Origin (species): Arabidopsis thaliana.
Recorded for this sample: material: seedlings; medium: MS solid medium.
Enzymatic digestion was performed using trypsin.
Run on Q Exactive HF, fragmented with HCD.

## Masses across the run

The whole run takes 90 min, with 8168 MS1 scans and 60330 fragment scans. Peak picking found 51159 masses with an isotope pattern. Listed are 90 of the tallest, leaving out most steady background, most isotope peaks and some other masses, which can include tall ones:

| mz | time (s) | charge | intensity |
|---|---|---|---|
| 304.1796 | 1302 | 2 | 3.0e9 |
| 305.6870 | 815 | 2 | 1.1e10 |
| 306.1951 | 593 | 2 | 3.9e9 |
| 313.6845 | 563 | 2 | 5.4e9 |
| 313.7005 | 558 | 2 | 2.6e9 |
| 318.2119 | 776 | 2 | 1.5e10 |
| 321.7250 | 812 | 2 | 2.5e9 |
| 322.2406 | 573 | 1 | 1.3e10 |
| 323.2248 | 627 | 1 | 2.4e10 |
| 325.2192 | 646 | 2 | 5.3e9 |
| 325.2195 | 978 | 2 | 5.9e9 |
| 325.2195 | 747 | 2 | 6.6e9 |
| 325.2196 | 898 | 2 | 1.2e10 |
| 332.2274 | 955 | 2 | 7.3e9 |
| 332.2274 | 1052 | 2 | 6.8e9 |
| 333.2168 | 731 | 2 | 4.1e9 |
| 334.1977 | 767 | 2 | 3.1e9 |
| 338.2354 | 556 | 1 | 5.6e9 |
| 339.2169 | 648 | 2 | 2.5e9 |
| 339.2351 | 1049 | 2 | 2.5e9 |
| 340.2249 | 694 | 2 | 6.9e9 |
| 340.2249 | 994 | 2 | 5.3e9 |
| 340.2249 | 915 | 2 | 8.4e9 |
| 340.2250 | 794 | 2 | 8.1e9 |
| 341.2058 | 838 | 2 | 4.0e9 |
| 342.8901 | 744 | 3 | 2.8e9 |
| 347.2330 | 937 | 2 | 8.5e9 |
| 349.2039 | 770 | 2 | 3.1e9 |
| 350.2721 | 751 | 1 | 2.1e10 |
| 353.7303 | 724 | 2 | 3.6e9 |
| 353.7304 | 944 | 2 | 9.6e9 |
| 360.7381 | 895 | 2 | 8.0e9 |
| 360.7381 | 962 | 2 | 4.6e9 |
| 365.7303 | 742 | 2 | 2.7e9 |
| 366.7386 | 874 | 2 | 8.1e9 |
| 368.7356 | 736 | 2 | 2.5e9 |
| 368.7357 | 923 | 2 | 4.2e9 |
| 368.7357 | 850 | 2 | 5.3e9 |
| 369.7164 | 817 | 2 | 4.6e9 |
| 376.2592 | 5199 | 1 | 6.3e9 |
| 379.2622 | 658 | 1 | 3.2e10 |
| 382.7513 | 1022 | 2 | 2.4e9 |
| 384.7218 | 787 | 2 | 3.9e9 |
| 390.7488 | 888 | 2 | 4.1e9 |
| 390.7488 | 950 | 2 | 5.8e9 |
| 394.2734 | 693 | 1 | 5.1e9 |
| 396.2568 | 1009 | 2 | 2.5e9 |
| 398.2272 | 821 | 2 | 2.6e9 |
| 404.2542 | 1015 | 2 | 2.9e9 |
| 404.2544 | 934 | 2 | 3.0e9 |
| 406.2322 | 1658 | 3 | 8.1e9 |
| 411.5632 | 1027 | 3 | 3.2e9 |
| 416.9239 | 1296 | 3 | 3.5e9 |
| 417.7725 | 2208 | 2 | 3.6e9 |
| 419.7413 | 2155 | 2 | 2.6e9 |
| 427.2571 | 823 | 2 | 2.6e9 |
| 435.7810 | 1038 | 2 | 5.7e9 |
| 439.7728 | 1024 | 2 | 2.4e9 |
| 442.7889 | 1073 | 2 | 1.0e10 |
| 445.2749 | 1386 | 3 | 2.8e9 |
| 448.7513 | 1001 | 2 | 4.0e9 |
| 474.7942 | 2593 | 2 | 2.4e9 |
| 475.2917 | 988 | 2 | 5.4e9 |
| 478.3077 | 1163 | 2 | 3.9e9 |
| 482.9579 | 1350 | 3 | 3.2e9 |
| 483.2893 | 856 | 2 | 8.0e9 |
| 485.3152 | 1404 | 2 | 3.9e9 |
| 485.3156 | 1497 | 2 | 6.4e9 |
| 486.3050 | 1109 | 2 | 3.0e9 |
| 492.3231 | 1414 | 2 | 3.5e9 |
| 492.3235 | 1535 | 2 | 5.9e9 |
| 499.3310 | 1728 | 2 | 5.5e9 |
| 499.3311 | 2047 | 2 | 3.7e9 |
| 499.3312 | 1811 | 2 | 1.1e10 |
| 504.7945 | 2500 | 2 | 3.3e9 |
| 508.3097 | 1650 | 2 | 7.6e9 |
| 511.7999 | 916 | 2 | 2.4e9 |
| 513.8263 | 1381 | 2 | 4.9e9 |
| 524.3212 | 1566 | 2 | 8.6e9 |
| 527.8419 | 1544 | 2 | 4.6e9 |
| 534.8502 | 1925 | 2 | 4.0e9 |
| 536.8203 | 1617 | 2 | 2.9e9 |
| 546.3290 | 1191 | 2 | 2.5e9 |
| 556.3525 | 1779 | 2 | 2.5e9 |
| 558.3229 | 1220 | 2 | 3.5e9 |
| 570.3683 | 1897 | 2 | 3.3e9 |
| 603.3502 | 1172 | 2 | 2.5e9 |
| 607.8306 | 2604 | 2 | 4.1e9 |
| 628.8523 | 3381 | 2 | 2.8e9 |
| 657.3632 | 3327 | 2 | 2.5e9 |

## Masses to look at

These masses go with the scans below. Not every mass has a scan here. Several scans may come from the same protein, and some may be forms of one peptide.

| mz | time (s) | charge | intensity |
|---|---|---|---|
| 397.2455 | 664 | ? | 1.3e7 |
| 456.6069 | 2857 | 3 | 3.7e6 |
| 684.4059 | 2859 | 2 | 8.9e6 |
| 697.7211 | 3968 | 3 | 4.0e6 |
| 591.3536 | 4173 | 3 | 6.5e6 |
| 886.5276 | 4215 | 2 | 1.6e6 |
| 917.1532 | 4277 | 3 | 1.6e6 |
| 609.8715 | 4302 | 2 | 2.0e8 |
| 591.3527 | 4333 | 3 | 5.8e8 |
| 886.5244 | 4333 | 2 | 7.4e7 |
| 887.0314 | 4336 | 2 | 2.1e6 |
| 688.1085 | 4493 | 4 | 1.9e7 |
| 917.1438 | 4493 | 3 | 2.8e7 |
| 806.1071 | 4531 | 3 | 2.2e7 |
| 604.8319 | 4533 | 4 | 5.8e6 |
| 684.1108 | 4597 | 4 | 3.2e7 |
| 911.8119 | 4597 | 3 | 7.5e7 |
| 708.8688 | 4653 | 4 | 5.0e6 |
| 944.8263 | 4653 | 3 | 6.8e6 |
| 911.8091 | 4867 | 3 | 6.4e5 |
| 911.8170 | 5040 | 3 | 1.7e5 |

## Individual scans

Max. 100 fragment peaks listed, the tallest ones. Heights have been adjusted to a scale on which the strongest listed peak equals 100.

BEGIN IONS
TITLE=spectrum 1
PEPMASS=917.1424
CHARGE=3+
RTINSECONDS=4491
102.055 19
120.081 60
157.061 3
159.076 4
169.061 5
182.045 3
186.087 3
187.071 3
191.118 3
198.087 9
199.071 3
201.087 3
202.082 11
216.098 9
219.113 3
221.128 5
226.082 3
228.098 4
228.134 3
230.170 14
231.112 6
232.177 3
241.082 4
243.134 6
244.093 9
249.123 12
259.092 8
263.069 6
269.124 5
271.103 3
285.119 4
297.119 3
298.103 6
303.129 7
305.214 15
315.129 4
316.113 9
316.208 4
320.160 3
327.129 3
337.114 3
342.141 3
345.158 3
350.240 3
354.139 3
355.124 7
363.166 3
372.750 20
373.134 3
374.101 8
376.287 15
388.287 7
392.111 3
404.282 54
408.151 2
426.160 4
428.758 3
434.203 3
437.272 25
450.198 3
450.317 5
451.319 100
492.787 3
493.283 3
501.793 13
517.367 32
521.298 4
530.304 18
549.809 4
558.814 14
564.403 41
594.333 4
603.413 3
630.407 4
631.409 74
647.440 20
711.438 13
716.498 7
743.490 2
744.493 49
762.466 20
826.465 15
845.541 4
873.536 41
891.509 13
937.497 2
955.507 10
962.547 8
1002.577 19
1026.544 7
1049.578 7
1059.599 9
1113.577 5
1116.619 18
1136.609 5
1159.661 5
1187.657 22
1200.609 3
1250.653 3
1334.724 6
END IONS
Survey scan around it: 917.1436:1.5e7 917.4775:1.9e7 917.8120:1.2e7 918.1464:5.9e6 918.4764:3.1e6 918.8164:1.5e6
Ion assignments:
ion	m/z
y1+	451.319
y2+	564.403
y3+	711.438
y4+	826.465
y5+	955.507
y6+	1026.544
y7+	1113.577
y8+	1200.609
b1+	404.282
b2+	517.367
b3+	631.409
b4+	744.493
b5+	873.536
b6+	1002.577
b7+	1059.599
b8+	1116.619
b9+	1187.657
b10+	1334.724
y3-CH4SO+	647.440
y4-CH4SO+	762.466
y5-CH4SO+	891.509
y5-H2O+	937.497
y6-CH4SO+	962.547
y7-CH4SO+	1049.578
y8-CH4SO+	1136.609
y9-CH4SO+	1250.653
a1+	376.287
a3+	603.413
a4+	716.498
a5+	845.541
a9+	1159.661
int. SA	159.076
int. EG-H2O	169.061
int. GGA	186.087
int. EG	187.071
int. AF-CO	191.118
int. TN-H2O	198.087
int. AE	201.087
int. NS	202.082
int. TN	216.098
int. AF	219.113
int. FT-CO	221.128
int. EGG-H2O	226.082
int. LN	228.134
int. FT-H2O	231.112
int. EE-H2O	241.082
int. LE	243.134
int. EGG	244.093
int. FT	249.123
int. EE	259.092
int. DM(+15.99)	263.069
int. TNS-H2O	285.119
int. EEG-H2O	298.103
int. TNS	303.129
int. EGGA	315.129
int. EEG	316.113
int. AFT	320.160
int. FTN-H2O	345.158
int. FTN	363.166
int. EEGG	373.134
int. EDM(+15.99)-H2O	374.101
int. EDM(+15.99)	392.111
int. AFTN	434.203
int. FTNS	450.198
Imm-E	102.055
Imm-F	120.081
cleaved tag	305.214
Top hit: (+304.21)-VLNLEEGGAFTNSSAEDM(+15.99)LK(+304.21)
Probability: 99%

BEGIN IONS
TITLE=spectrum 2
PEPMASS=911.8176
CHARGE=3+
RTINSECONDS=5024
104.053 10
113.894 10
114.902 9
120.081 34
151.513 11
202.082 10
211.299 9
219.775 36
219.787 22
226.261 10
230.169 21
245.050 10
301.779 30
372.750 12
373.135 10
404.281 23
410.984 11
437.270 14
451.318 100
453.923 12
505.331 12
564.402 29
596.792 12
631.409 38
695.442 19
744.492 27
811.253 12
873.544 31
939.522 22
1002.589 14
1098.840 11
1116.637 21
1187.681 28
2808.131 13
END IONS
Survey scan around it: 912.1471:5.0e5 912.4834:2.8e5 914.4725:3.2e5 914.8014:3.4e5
Relative to scan 1, the neutral mass is about 15.97 Da lighter. Shared peaks include that scan's b3+, b4+, b5+, b6+, b8+, b9+, y1+ and y2+. Moved by the same mass: that scan's y5+ to 939.522.
Ion assignments:
ion	m/z
y1+	451.318
y2+	564.402
y3+	695.442
y5+	939.522
b1+	404.281
b3+	631.409
b4+	744.492
b5+	873.544
b6+	1002.589
b8+	1116.637
b9+	1187.681
int. NS	202.082
int. EEGG	373.135
Imm-M	104.053
Imm-F	120.081
Top hit: (+304.21)-VLNLEEGGAFTNSSAEDMLK(+304.21)
Probability: 99%

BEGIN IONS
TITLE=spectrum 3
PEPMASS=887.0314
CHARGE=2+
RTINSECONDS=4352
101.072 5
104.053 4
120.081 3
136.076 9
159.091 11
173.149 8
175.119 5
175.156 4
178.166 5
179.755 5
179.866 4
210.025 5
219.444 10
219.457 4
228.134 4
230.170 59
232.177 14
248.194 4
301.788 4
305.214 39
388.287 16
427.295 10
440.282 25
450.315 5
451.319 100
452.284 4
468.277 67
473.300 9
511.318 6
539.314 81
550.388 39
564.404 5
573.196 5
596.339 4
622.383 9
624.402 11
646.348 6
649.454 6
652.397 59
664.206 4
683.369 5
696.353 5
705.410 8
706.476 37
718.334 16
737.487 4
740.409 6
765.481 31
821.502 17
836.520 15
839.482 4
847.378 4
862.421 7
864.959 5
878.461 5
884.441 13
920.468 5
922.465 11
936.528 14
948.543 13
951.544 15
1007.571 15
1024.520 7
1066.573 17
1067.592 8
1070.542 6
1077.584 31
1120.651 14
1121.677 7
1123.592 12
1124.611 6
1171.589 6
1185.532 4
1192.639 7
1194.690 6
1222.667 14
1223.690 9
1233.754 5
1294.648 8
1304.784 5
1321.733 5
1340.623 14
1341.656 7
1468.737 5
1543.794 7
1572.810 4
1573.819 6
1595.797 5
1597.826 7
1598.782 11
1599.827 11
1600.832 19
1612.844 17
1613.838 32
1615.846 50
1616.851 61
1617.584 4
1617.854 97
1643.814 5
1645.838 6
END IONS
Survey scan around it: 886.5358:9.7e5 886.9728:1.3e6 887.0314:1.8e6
Ion assignments:
ion	m/z
y1+	451.319
y2+	550.388
y3+	649.454
y4+	706.476
y5+	821.502
y6+	936.528
y7+	1007.571
y8+	1120.651
y10+	1304.784
b1+	468.277
b2+	539.314
b3+	652.397
b4+	765.481
b5+	836.520
b6+	951.544
b7+	1066.573
b8+	1123.592
b9+	1222.667
b10+	1321.733
a1+	440.282
a2+	511.318
a3+	624.402
a4+	737.487
Imm-Y	136.076
cleaved tag	305.214
Top hit: (+304.21)-YAILADDGVVK(+304.21) at M+1
Probability: 99%

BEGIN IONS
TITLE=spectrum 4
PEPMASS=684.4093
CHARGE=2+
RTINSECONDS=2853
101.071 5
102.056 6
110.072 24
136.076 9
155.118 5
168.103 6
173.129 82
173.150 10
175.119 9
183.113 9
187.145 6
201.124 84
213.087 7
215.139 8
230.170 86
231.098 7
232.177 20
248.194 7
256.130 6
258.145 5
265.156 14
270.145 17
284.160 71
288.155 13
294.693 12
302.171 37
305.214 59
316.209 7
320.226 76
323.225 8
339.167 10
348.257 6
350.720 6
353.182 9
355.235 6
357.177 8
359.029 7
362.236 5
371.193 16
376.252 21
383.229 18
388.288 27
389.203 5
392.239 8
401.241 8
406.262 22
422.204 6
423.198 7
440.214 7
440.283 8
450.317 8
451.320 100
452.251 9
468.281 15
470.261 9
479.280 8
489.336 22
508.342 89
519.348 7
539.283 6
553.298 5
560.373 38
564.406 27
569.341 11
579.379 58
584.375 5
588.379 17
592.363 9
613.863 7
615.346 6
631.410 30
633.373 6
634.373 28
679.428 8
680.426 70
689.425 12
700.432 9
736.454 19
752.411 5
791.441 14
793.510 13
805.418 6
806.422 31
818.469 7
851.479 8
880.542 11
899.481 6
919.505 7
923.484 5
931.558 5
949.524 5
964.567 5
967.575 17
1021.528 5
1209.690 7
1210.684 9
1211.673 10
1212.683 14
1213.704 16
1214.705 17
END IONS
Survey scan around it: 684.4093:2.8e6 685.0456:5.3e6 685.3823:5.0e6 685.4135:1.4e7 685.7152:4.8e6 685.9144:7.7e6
Ion assignments:
ion	m/z
y1+	451.320
y2+	508.342
y3+	579.379
y4+	680.426
y5+	793.510
y6+	880.542
y7+	967.575
b2+	201.124
b3+	302.171
b4+	401.241
b2-H2O+	183.113
b3-H2O+	284.160
b4-H2O+	383.229
b5-H2O+	470.261
b10-H2O+	899.481
a2+	173.129
int. TVS-H2O	270.145
int. TVS	288.155
int. SSLT	389.203
cleaved tag	305.214
Top hit: TVTVSSLTAGK(+304.21)
Probability: 99%

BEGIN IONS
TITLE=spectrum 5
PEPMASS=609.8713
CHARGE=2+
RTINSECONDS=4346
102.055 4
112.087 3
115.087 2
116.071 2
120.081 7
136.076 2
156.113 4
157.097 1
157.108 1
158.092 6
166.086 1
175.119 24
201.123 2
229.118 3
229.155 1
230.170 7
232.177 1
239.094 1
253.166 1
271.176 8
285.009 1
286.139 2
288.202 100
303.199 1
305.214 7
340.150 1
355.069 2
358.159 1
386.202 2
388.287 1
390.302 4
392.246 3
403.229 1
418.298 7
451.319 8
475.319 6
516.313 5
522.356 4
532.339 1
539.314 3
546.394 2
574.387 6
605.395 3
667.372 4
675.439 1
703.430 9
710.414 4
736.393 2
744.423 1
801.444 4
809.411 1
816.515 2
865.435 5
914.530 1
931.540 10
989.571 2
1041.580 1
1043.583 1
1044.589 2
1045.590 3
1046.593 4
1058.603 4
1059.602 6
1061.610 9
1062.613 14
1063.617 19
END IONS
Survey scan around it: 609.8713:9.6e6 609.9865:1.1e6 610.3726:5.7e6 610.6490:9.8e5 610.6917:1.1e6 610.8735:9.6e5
Ion assignments:
ion	m/z
y1+	175.119
y2+	288.202
y3+	403.229
y4+	516.313
y6+	744.423
y7+	801.444
b1+	418.298
b2+	475.319
b3+	574.387
b4+	703.430
b5+	816.515
b6+	931.540
y1-H2O+	157.108
y1-NH3+	158.092
y2-NH3+	271.176
y3-NH3+	386.202
a1+	390.302
a3+	546.394
a4+	675.439
int. GV	157.097
int. VE-CO	201.123
int. VE	229.118
int. GVE	286.139
int. ELD-H2O	340.150
int. ELD	358.159
Imm-E	102.055
Imm-R-NH3	112.087
cleaved tag	305.214
Top hit: (+304.21)-LGVELDLR
Probability: 99%

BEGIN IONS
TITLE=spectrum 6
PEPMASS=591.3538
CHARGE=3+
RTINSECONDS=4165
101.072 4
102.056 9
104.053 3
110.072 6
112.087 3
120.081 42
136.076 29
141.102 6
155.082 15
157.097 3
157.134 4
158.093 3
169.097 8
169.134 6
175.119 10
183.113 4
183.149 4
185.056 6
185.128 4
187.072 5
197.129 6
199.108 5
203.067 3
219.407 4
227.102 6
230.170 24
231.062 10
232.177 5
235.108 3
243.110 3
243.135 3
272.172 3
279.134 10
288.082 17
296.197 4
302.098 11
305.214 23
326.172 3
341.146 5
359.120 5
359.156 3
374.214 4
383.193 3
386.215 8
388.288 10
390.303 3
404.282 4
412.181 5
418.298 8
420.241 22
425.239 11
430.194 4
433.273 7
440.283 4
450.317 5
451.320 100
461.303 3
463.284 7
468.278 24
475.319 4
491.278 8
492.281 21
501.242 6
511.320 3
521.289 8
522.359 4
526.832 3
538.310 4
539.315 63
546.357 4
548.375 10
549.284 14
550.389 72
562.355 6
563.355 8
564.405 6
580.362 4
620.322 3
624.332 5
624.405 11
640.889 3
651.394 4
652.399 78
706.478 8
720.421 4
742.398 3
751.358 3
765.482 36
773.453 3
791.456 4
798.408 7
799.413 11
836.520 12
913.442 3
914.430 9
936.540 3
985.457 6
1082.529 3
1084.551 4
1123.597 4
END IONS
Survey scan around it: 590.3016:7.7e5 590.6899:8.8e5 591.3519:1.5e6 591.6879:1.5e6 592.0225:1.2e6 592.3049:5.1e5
Ion assignments:
ion	m/z
y1+	451.320
y2+	550.389
y4+	706.478
y6+	936.540
b1+	468.278
b2+	539.315
b3+	652.399
b4+	765.482
b5+	836.520
b8+	1123.597
a1+	440.283
a2+	511.320
a3+	624.405
int. GV	157.097
int. AI-CO	157.134
int. AI	185.128
int. AD	187.072
int. DD-CO	203.067
int. DD	231.062
int. DDG	288.082
int. ADD	302.098
int. ADDG	359.120
Imm-Y	136.076
cleaved tag	305.214
Top hit: (+304.21)-YAILADDGVVK(+304.21)
Probability: 99%

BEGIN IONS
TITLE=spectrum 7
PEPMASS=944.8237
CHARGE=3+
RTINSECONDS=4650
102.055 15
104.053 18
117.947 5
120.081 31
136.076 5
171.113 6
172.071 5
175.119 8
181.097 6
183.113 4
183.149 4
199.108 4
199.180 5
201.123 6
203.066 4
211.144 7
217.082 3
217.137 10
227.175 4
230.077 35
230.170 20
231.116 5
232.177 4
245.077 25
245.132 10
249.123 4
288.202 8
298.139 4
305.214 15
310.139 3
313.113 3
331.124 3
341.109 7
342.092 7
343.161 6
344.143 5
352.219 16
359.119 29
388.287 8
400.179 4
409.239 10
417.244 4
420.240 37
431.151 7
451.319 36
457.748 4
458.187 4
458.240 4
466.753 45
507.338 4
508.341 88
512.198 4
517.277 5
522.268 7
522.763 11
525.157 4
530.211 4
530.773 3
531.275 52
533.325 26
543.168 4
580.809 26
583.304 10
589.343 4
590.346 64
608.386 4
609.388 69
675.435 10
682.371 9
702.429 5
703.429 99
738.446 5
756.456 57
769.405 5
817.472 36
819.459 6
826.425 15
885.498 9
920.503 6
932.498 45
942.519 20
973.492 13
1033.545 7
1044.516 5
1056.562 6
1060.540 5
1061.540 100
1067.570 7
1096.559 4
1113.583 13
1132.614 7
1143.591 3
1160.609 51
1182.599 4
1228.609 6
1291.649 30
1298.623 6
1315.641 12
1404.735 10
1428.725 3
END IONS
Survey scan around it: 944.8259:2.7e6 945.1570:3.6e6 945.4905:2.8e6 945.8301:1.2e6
Ion assignments:
ion	m/z
y1+	451.319
y2+	508.341
y3+	609.388
y4+	756.456
y5+	885.498
y6+	942.519
y7+	1056.562
y8+	1113.583
y9+	1228.609
y10+	1315.641
y11+	1428.725
b1+	420.240
b2+	533.325
b3+	590.346
b4+	703.429
b5+	817.472
b6+	932.498
b7+	1061.540
b8+	1160.609
b9+	1291.649
b10+	1404.735
y4-H2O+	738.446
y8-NH3+	1096.559
y10-NH3+	1298.623
b7-NH3+	1044.516
b8-NH3+	1143.591
a4+	675.435
a7+	1033.545
a8+	1132.614
int. LG	171.113
int. GN	172.071
int. LS-H2O	183.113
int. LL-CO	199.180
int. LS	201.123
int. SD	203.066
int. DE-CO	217.082
int. ML-CO	217.137
int. LL	227.175
int. ND	230.077
int. VM	231.116
int. DE	245.077
int. ML	245.132
int. FT	249.123
int. NDE-H2O	341.109
int. IND	343.161
int. DEV	344.143
int. NDE	359.119
int. GIND	400.179
int. NDEV	458.187
Imm-E	102.055
Imm-M	104.053
Imm-F	120.081
cleaved tag	305.214
Top hit: (+304.21)-DLGINDEVMLLSDGNGEFTGK(+304.21)
Probability: 99%

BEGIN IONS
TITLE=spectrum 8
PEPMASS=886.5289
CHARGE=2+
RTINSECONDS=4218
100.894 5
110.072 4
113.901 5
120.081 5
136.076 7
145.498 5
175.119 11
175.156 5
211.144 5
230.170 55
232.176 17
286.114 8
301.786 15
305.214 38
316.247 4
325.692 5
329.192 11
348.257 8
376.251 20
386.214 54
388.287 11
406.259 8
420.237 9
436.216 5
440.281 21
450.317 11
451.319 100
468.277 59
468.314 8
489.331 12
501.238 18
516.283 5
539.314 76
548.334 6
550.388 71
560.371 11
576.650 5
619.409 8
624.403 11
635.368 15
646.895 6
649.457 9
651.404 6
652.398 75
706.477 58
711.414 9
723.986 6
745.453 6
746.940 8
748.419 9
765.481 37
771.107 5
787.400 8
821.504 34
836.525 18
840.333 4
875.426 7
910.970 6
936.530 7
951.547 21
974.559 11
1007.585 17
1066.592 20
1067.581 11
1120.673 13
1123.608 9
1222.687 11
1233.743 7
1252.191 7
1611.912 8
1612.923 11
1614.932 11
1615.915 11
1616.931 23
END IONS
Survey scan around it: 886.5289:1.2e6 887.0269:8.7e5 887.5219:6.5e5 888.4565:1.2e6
Same neutral mass as scan 6, in a different charge state. Recurring here: scan 6's b3+, b4+, b5+, b8+, y1+, y2+, y4+ and y6+.
Ion assignments:
ion	m/z
y1+	451.319
y2+	550.388
y3+	649.457
y4+	706.477
y5+	821.504
y6+	936.530
y9+	1233.743
b1+	468.277
b2+	539.314
b3+	652.398
b4+	765.481
b5+	836.525
b6+	951.547
b8+	1123.608
a1+	440.281
a3+	624.403
Imm-Y	136.076
cleaved tag	305.214
Top hit: (+304.21)-YAILADDGVVK(+304.21)
Probability: 99%

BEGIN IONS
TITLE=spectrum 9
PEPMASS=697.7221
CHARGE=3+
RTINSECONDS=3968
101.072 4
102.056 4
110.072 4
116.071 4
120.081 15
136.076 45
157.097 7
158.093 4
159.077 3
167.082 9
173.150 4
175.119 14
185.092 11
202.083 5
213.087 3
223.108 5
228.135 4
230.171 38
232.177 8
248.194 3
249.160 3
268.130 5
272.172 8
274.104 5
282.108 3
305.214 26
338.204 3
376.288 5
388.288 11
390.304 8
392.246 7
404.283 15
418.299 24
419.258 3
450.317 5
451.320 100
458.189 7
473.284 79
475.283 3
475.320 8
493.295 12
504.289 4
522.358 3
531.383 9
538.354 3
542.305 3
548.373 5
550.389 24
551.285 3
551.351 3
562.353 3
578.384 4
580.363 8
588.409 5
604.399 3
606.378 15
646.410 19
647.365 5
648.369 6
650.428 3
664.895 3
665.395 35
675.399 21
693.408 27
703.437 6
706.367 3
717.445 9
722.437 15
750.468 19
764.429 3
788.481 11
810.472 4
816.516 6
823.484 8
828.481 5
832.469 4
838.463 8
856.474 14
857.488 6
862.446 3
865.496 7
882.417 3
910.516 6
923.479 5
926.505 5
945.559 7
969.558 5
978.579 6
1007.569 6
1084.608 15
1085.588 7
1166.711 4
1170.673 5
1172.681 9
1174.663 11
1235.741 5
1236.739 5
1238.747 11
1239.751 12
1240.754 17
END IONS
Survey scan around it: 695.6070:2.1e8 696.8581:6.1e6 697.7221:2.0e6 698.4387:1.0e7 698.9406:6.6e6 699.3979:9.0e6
Ion assignments:
ion	m/z
y1+	451.320
y2+	550.389
y4+	722.437
y5+	823.484
y6+	910.516
y7+	1007.569
y7++	504.289
b1+	392.246
b2+	493.295
b3+	606.378
b4+	693.408
b5+	856.474
b6+	969.558
b2-H2O+	475.283
b4-H2O+	675.399
b5-H2O+	838.463
a3+	578.384
a5+	828.481
int. TGD	274.104
int. PSTGD	458.189
Imm-Y	136.076
cleaved tag	305.214
Top hit: (+304.21)-STLSYLDPSTGDVK(+304.21)
Probability: 99%

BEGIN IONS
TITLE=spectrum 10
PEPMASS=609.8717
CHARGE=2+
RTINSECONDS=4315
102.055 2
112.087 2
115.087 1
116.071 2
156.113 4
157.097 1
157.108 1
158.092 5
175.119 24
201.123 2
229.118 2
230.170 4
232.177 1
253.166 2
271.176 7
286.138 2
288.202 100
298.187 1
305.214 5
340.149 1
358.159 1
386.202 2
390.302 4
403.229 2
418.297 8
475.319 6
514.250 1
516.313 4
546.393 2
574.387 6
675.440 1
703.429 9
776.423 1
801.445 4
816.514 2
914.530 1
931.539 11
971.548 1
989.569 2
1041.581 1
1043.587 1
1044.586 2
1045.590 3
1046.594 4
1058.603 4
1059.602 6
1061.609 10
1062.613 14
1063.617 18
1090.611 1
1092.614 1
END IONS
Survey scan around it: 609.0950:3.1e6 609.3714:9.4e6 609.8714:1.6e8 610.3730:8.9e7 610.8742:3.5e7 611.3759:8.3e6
The same precursor as scan 5. Shared peaks include that scan's b4+, b5+, b6+, y1+, y2+, y3+, y4+ and y7+.
Ion assignments:
ion	m/z
y1+	175.119
y2+	288.202
y3+	403.229
y4+	516.313
y7+	801.445
b1+	418.297
b2+	475.319
b3+	574.387
b4+	703.429
b5+	816.514
b6+	931.539
y1-H2O+	157.108
y1-NH3+	158.092
y2-NH3+	271.176
y3-NH3+	386.202
a1+	390.302
a3+	546.393
int. GV	157.097
int. VE-CO	201.123
int. VE	229.118
int. GVE	286.138
int. ELD-H2O	340.149
int. ELD	358.159
Imm-E	102.055
Imm-R-NH3	112.087
cleaved tag	305.214
Top hit: (+304.21)-LGVELDLR
Probability: 99%

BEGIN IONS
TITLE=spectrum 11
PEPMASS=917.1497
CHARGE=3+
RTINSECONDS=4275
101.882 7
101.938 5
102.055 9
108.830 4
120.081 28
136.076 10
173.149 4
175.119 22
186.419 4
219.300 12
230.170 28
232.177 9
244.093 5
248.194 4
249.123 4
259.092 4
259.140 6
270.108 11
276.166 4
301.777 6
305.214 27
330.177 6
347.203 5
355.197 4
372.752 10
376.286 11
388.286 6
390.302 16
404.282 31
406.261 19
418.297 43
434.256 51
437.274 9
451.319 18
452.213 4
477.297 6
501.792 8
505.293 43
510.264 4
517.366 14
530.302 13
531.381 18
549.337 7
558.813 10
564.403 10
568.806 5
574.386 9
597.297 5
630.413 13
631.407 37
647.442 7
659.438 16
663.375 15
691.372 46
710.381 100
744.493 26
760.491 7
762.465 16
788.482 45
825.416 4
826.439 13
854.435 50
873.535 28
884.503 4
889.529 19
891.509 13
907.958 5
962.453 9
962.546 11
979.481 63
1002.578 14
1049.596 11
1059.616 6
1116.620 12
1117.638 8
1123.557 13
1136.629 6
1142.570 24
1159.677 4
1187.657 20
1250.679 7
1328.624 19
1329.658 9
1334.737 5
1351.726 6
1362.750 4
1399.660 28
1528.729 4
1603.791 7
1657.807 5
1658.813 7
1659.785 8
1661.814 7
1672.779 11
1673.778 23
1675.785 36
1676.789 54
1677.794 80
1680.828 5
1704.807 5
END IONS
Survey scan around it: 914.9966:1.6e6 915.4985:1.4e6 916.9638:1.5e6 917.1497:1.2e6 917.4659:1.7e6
Same precursor as scan 1, but 4 min earlier. Recurring here: that scan's b4+, b5+, b6+, b8+, b9+, b10+, y1+ and y2+.
Ion assignments:
ion	m/z
y1+	451.319
y2+	564.403
b1+	404.282
b2+	517.366
b3+	631.407
b4+	744.493
b5+	873.535
b6+	1002.578
b8+	1116.620
b9+	1187.657
b10+	1334.737
y3-CH4SO+	647.442
y4-CH4SO+	762.465
y5-CH4SO+	891.509
y6-CH4SO+	962.546
a1+	376.286
Imm-E	102.055
Imm-F	120.081
cleaved tag	305.214
Top hit: (+304.21)-VLNLEEGGAFTNSSAEDM(+15.99)LK(+304.21)
Probability: 99%
Probable second peptide in the scan: (+304.21)-EAWYPGDLSYATR [z=2] - y1+ 175.119, y2+ 276.166, y3+ 347.203, b2+ 505.293, y4+ 510.264, y5+ 597.297, b3+ 691.372, y6+ 710.381, b4+ 854.435, y9+ 979.481, y11+ 1328.624, y12+ 1399.660

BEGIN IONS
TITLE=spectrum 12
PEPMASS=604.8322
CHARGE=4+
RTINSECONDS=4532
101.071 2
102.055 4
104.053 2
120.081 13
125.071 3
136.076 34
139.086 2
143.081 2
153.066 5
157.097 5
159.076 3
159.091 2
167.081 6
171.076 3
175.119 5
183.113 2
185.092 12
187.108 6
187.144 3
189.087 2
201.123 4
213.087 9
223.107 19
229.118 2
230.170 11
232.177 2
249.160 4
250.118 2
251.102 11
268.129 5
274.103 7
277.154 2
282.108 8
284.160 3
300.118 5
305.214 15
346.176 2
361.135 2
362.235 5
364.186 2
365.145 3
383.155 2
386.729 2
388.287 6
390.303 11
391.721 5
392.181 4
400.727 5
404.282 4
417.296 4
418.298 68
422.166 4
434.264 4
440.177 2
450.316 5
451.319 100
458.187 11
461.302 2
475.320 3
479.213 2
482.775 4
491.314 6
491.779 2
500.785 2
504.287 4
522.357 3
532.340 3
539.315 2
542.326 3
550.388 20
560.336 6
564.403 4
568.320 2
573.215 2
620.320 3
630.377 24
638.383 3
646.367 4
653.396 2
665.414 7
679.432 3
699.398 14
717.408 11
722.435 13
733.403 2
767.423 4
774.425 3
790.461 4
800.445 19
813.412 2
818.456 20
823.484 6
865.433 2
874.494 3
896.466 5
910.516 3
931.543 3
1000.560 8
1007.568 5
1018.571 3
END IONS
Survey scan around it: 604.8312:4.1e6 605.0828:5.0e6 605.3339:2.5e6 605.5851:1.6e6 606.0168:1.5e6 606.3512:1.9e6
Relative to scan 9, the neutral mass is about 325.16 Da heavier. The peaks in common include scan 9's y1+, y2+, y4+, y5+, y6+, y7+ and y7++. Moved by the same mass: scan 9's b1+ to 717.408 (b4+ here), b2+ to 818.456 (b5+ here), b3+ to 931.543 (b6+ here), b4+ to 1018.571 (b7+ here).
Ion assignments:
ion	m/z
y1+	451.319
y2+	550.388
y3+	665.414
y4+	722.435
y5+	823.484
y6+	910.516
y7+	1007.568
y7++	504.287
b1+	418.298
b3+	630.377
b4+	717.408
b5+	818.456
b6+	931.543
b7+	1018.571
b4-H2O+	699.398
b5-H2O+	800.445
b7-H2O+	1000.560
a1+	390.303
a5+	790.461
int. PS-CO	157.097
int. TG	159.076
int. PS-H2O	167.081
int. ST-H2O	171.076
int. LS-H2O	183.113
int. PS	185.092
int. ST	189.087
int. LS	201.123
int. PD	213.087
int. SY-CO	223.107
int. LD	229.118
int. YL-CO	249.160
int. SY	251.102
int. TGD	274.103
int. YL	277.154
int. PDS-H2O	282.108
int. PDS	300.118
int. LSY-H2O	346.176
int. STGD	361.135
int. LSY	364.186
int. YLD	392.181
int. PSTGD	458.187
int. SYLD	479.213
Imm-Y	136.076
cleaved tag	305.214
Top hit: (+304.21)-LPDSTLSYLDPSTGDVK(+304.21)
Probability: 99%

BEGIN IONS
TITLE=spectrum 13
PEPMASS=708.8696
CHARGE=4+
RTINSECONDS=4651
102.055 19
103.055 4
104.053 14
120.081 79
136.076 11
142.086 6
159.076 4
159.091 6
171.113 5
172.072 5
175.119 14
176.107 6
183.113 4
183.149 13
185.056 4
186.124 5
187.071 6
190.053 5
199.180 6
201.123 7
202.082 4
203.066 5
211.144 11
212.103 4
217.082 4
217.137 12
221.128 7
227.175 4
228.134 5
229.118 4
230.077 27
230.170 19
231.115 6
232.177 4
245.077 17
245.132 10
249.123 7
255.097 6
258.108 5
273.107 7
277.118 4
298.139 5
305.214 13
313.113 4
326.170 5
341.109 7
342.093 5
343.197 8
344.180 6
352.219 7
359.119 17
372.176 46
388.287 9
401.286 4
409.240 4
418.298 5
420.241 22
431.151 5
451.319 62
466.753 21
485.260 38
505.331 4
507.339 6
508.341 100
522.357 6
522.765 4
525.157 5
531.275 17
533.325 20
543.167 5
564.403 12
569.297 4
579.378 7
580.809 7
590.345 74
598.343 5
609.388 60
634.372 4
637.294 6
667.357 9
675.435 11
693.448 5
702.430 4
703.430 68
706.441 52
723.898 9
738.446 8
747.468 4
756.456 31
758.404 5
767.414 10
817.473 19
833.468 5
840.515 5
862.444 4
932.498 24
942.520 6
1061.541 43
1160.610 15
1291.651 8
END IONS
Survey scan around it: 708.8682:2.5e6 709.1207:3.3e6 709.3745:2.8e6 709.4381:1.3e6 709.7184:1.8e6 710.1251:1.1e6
Same neutral mass as scan 7, at another charge and at about the same time. The peaks in common include that scan's b7+, b8+, b9+, y1+, y2+, y3+, y4+ and y6+.
Ion assignments:
ion	m/z
y1+	451.319
y2+	508.341
y3+	609.388
y4+	756.456
y6+	942.520
b1+	420.241
b2+	533.325
b3+	590.345
b4+	703.430
b5+	817.473
b6+	932.498
b7+	1061.541
b8+	1160.610
b9+	1291.651
y4-H2O+	738.446
a2+	505.331
a4+	675.435
int. TG	159.076
int. LG	171.113
int. GN	172.072
int. LS-H2O	183.113
int. SD-H2O	185.056
int. GE	187.071
int. LL-CO	199.180
int. LS	201.123
int. ND-CO	202.082
int. SD	203.066
int. DE-CO	217.082
int. ML-CO	217.137
int. FT-CO	221.128
int. LL	227.175
int. IN	228.134
int. EV	229.118
int. ND	230.077
int. VM	231.115
int. DE	245.077
int. ML	245.132
int. FT	249.123
int. EF	277.118
int. NDE-H2O	341.109
int. NDE	359.119
Imm-E	102.055
Imm-M	104.053
Imm-F	120.081
cleaved tag	305.214
Top hit: (+304.21)-DLGINDEVMLLSDGNGEFTGK(+304.21)
Probability: 99%

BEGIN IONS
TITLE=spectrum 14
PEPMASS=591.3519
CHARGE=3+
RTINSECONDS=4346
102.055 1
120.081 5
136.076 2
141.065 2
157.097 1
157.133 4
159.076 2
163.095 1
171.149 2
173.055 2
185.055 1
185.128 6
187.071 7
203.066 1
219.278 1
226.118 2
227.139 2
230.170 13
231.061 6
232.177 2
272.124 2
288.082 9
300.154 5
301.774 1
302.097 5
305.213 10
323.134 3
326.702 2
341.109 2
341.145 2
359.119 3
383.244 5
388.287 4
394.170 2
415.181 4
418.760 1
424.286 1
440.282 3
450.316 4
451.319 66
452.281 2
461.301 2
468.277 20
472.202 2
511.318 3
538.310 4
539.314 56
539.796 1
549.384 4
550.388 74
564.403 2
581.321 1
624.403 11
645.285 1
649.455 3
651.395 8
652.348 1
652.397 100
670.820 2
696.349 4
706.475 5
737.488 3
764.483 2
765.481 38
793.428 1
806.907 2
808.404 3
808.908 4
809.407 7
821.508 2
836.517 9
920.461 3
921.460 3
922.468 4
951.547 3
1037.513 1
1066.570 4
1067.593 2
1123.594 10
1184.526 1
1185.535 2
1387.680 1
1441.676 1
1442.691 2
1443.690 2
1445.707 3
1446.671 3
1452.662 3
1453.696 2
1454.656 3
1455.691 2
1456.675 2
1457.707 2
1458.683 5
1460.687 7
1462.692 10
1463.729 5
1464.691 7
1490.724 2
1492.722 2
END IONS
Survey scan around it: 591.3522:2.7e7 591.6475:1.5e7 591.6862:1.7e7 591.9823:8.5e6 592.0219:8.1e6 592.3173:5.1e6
The same precursor as scan 6, but 3 min later. Recurring here: scan 6's b2+, b3+, b4+, b5+, b8+, y1+, y2+ and y4+.
Ion assignments:
ion	m/z
y1+	451.319
y2+	550.388
y3+	649.455
y4+	706.475
y5+	821.508
b1+	468.277
b2+	539.314
b3+	652.397
b4+	765.481
b5+	836.517
b6+	951.547
b7+	1066.570
b8+	1123.594
a1+	440.282
a2+	511.318
a3+	624.403
a4+	737.488
int. GV	157.097
int. AI-CO	157.133
int. AD-CO	159.076
int. DG	173.055
int. AI	185.128
int. AD	187.071
int. DD-CO	203.066
int. DD	231.061
int. DGV	272.124
int. DDG	288.082
int. LAD	300.154
int. ADD	302.097
int. ADDG	359.119
int. LADD	415.181
Imm-Y	136.076
cleaved tag	305.213
Top hit: (+304.21)-YAILADDGVVK(+304.21)
Probability: 99%

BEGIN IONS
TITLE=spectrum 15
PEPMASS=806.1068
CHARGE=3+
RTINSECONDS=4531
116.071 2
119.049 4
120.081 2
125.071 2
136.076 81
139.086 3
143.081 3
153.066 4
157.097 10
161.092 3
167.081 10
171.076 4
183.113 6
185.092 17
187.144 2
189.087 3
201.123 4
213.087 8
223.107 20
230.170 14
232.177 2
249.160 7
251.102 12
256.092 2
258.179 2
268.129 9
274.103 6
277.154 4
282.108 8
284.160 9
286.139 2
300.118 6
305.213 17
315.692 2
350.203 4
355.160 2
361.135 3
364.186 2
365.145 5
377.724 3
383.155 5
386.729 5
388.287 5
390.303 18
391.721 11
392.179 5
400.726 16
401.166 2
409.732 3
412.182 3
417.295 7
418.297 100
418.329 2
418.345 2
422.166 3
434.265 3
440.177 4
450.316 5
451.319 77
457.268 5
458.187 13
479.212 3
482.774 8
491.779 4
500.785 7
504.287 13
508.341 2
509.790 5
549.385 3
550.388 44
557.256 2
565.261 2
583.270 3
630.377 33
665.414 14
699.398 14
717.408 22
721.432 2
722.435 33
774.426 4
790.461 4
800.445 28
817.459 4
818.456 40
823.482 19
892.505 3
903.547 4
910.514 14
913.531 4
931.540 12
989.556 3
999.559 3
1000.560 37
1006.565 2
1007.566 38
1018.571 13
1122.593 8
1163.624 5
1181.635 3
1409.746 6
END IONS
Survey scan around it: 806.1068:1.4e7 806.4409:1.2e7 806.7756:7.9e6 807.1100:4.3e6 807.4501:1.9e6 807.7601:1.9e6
The same neutral mass as scan 12, at another charge and at about the same time. The peaks in common include scan 12's y1+, y2+, y3+, y4+, y5+, y6+, y7+ and y7++.
Ion assignments:
ion	m/z
y1+	451.319
y2+	550.388
y3+	665.414
y4+	722.435
y5+	823.482
y6+	910.514
y7+	1007.566
y7++	504.287
y8+	1122.593
b1+	418.297
b3+	630.377
b4+	717.408
b5+	818.456
b6+	931.540
b7+	1018.571
b8+	1181.635
b10+	1409.746
y6-H2O+	892.505
y7-H2O+	989.556
b4-H2O+	699.398
b6-H2O+	913.531
b7-H2O+	1000.560
b8-H2O+	1163.624
a1+	390.303
a5+	790.461
a6+	903.547
int. PS-CO	157.097
int. ST-CO	161.092
int. PS-H2O	167.081
int. ST-H2O	171.076
int. LS-H2O	183.113
int. PS	185.092
int. ST	189.087
int. LS	201.123
int. PD	213.087
int. SY-CO	223.107
int. YL-CO	249.160
int. SY	251.102
int. TGD-H2O	256.092
int. PST-H2O	268.129
int. TGD	274.103
int. YL	277.154
int. PDS-H2O	282.108
int. PST	286.139
int. PDS	300.118
int. STGD	361.135
int. LSY	364.186
int. YLD	392.179
int. PDST	401.166
int. PSTGD	458.187
int. SYLD	479.212
int. PSTGDV	557.256
Imm-Y	136.076
cleaved tag	305.213
Top hit: (+304.21)-LPDSTLSYLDPSTGDVK(+304.21)
Probability: 99%

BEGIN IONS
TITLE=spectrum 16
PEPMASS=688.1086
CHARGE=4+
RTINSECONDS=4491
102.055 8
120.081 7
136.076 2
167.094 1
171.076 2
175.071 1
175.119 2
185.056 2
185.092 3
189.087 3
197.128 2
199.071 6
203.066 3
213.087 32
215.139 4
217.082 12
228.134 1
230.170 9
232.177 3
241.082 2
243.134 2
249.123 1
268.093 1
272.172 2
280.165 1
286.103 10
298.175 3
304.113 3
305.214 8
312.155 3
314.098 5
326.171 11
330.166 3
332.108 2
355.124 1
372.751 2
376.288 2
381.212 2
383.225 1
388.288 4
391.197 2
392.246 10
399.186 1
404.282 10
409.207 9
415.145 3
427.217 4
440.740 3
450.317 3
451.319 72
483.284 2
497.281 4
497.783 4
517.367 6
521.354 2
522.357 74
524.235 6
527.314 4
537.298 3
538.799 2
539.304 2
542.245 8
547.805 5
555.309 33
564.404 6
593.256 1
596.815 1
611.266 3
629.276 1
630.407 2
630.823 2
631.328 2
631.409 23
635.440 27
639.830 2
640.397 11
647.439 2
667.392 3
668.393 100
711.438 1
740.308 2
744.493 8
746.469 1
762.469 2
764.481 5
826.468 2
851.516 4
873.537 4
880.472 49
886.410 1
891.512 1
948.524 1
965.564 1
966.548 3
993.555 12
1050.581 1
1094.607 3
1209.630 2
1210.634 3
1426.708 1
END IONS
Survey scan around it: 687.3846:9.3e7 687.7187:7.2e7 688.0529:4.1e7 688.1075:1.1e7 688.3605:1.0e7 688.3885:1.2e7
The same neutral mass as scan 1, at another charge and at about the same time. The peaks in common include scan 1's b2+, b3+, b4+, b5+, y1+, y2+, y3+ and y4+.
Ion assignments:
ion	m/z
y1+	451.319
y2+	564.404
y3+	711.438
y4+	826.468
b1+	404.282
b2+	517.367
b3+	631.409
b4+	744.493
b5+	873.537
y3-CH4SO+	647.439
y4-CH4SO+	762.469
y5-CH4SO+	891.512
a1+	376.288
Imm-E	102.055
Imm-F	120.081
cleaved tag	305.214
Top hit: (+304.21)-VLNLEEGGAFTNSSAEDM(+15.99)LK(+304.21)
Probability: 90%

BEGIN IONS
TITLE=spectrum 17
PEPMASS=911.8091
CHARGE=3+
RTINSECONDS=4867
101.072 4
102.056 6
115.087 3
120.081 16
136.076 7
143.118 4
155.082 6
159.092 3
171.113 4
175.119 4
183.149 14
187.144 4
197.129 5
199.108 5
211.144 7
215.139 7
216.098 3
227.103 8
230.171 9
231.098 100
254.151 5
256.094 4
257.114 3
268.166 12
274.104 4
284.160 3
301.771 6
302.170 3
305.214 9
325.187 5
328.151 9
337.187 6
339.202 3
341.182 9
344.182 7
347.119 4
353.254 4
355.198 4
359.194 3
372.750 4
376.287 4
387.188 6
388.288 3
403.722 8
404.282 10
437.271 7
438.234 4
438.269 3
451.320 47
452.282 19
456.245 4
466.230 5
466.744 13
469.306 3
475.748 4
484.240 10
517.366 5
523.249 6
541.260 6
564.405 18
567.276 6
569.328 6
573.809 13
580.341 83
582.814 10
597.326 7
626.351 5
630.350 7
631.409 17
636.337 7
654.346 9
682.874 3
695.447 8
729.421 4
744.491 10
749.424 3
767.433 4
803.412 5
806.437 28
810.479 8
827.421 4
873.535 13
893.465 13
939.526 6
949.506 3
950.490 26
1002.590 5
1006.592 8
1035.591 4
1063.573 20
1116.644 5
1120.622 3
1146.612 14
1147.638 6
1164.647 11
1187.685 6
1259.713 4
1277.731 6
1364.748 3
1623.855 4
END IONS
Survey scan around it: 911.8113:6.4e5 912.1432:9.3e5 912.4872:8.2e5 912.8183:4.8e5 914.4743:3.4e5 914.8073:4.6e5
The same precursor as scan 2, but 3 min earlier. Recurring here: that scan's b4+, b5+, b6+, b8+, y1+, y2+, y3+ and y5+.
Ion assignments:
ion	m/z
y1+	451.320
y2+	564.405
y3+	695.447
y4+	810.479
y5+	939.526
b1+	404.282
b2+	517.366
b3+	631.409
b4+	744.491
b5+	873.535
b6+	1002.590
b8+	1116.644
a1+	376.287
Imm-E	102.056
Imm-F	120.081
cleaved tag	305.214
Top hit: (+304.21)-VLNLEEGGAFTNSSAEDMLK(+304.21)
Probability: 90%

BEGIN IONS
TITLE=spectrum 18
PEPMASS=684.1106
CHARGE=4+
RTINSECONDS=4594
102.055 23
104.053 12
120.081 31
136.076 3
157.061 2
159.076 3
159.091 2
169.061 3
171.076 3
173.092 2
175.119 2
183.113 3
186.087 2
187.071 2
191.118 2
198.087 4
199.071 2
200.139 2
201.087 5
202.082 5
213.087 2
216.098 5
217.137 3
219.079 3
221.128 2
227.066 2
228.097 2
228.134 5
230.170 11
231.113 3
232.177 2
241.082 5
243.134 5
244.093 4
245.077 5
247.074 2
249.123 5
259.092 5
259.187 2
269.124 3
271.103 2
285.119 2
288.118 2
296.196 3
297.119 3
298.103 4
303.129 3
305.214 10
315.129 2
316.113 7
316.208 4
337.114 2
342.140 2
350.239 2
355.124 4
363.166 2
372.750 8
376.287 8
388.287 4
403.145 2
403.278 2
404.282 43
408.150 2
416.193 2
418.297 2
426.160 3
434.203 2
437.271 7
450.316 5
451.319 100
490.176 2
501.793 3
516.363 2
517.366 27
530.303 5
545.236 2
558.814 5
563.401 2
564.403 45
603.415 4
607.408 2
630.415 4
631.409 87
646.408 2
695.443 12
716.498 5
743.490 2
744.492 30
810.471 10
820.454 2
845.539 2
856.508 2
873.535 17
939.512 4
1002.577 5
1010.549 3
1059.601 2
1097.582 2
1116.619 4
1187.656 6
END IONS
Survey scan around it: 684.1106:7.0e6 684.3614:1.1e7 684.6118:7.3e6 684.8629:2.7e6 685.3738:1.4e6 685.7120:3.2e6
Same neutral mass as scan 17, in a different charge state, but 5 min earlier. The peaks in common include scan 17's b5+, b6+, b8+, y1+, y2+, y3+, y4+ and y5+.
Ion assignments:
ion	m/z
y1+	451.319
y2+	564.403
y3+	695.443
y4+	810.471
y5+	939.512
y6+	1010.549
y7+	1097.582
b1+	404.282
b2+	517.366
b3+	631.409
b4+	744.492
b5+	873.535
b6+	1002.577
b7+	1059.601
b8+	1116.619
b9+	1187.656
b5-NH3+	856.508
a1+	376.287
a3+	603.415
a4+	716.498
a5+	845.539
int. SA	159.076
int. EG-H2O	169.061
int. AE-CO	173.092
int. GGA	186.087
int. EG	187.071
int. TN-H2O	198.087
int. LN-CO	200.139
int. AE	201.087
int. NS	202.082
int. TN	216.098
int. DM-CO	219.079
int. FT-CO	221.128
int. ED-H2O	227.066
int. LN	228.134
int. FT-H2O	231.113
int. EE-H2O	241.082
int. LE	243.134
int. EGG	244.093
int. ED	245.077
int. DM	247.074
int. FT	249.123
int. EE	259.092
int. TNS-H2O	285.119
int. SAE	288.118
int. EEG-H2O	298.103
int. TNS	303.129
int. EGGA	315.129
int. EEG	316.113
int. FTN	363.166
int. SAED	403.145
int. AFTN	434.203
Imm-E	102.055
Imm-M	104.053
Imm-F	120.081
cleaved tag	305.214
Top hit: (+304.21)-VLNLEEGGAFTNSSAEDMLK(+304.21)
Probability: 99%

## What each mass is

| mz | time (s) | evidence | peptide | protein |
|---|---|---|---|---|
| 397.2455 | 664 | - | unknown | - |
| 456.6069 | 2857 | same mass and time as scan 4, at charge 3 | TVTVSSLTAGK(+304.21) | PRXIIE |
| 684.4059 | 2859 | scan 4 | TVTVSSLTAGK(+304.21) | PRXIIE |
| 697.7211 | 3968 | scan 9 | (+304.21)-STLSYLDPSTGDVK(+304.21) | PRXIIE |
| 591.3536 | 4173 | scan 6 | (+304.21)-YAILADDGVVK(+304.21) | PRXIIE |
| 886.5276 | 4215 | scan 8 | (+304.21)-YAILADDGVVK(+304.21) | PRXIIE |
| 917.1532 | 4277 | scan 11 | (+304.21)-VLNLEEGGAFTNSSAEDM(+15.99)LK(+304.21) | PRXIIE |
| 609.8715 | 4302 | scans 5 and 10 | (+304.21)-LGVELDLR | PRXIIE |
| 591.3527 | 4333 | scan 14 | (+304.21)-YAILADDGVVK(+304.21) | PRXIIE |
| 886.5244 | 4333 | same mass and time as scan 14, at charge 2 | (+304.21)-YAILADDGVVK(+304.21) | PRXIIE |
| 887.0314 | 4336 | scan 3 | (+304.21)-YAILADDGVVK(+304.21) at M+1 | PRXIIE |
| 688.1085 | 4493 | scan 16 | (+304.21)-VLNLEEGGAFTNSSAEDM(+15.99)LK(+304.21) | PRXIIE |
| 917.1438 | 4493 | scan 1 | (+304.21)-VLNLEEGGAFTNSSAEDM(+15.99)LK(+304.21) | PRXIIE |
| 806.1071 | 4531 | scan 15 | (+304.21)-LPDSTLSYLDPSTGDVK(+304.21) | PRXIIE |
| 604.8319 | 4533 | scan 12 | (+304.21)-LPDSTLSYLDPSTGDVK(+304.21) | PRXIIE |
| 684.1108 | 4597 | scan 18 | (+304.21)-VLNLEEGGAFTNSSAEDMLK(+304.21) | PRXIIE |
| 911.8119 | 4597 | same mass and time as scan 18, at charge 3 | (+304.21)-VLNLEEGGAFTNSSAEDMLK(+304.21) | PRXIIE |
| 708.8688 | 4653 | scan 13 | (+304.21)-DLGINDEVMLLSDGNGEFTGK(+304.21) | PRXIIE |
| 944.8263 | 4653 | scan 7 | (+304.21)-DLGINDEVMLLSDGNGEFTGK(+304.21) | PRXIIE |
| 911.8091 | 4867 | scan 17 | (+304.21)-VLNLEEGGAFTNSSAEDMLK(+304.21) | PRXIIE |
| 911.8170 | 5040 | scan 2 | (+304.21)-VLNLEEGGAFTNSSAEDMLK(+304.21) | PRXIIE |

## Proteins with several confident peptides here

- Scans 1, 2, 3, 4, 5, 6, 7, 8, 9, 10, 11, 12, 13, 14, 15, 16, 17 and 18: 7 peptides of Peroxiredoxin-2E, chloroplastic (PRXIIE, Q949U7). These scans cover residues 79-106, 161-189 and 202-232 of its 234 residues.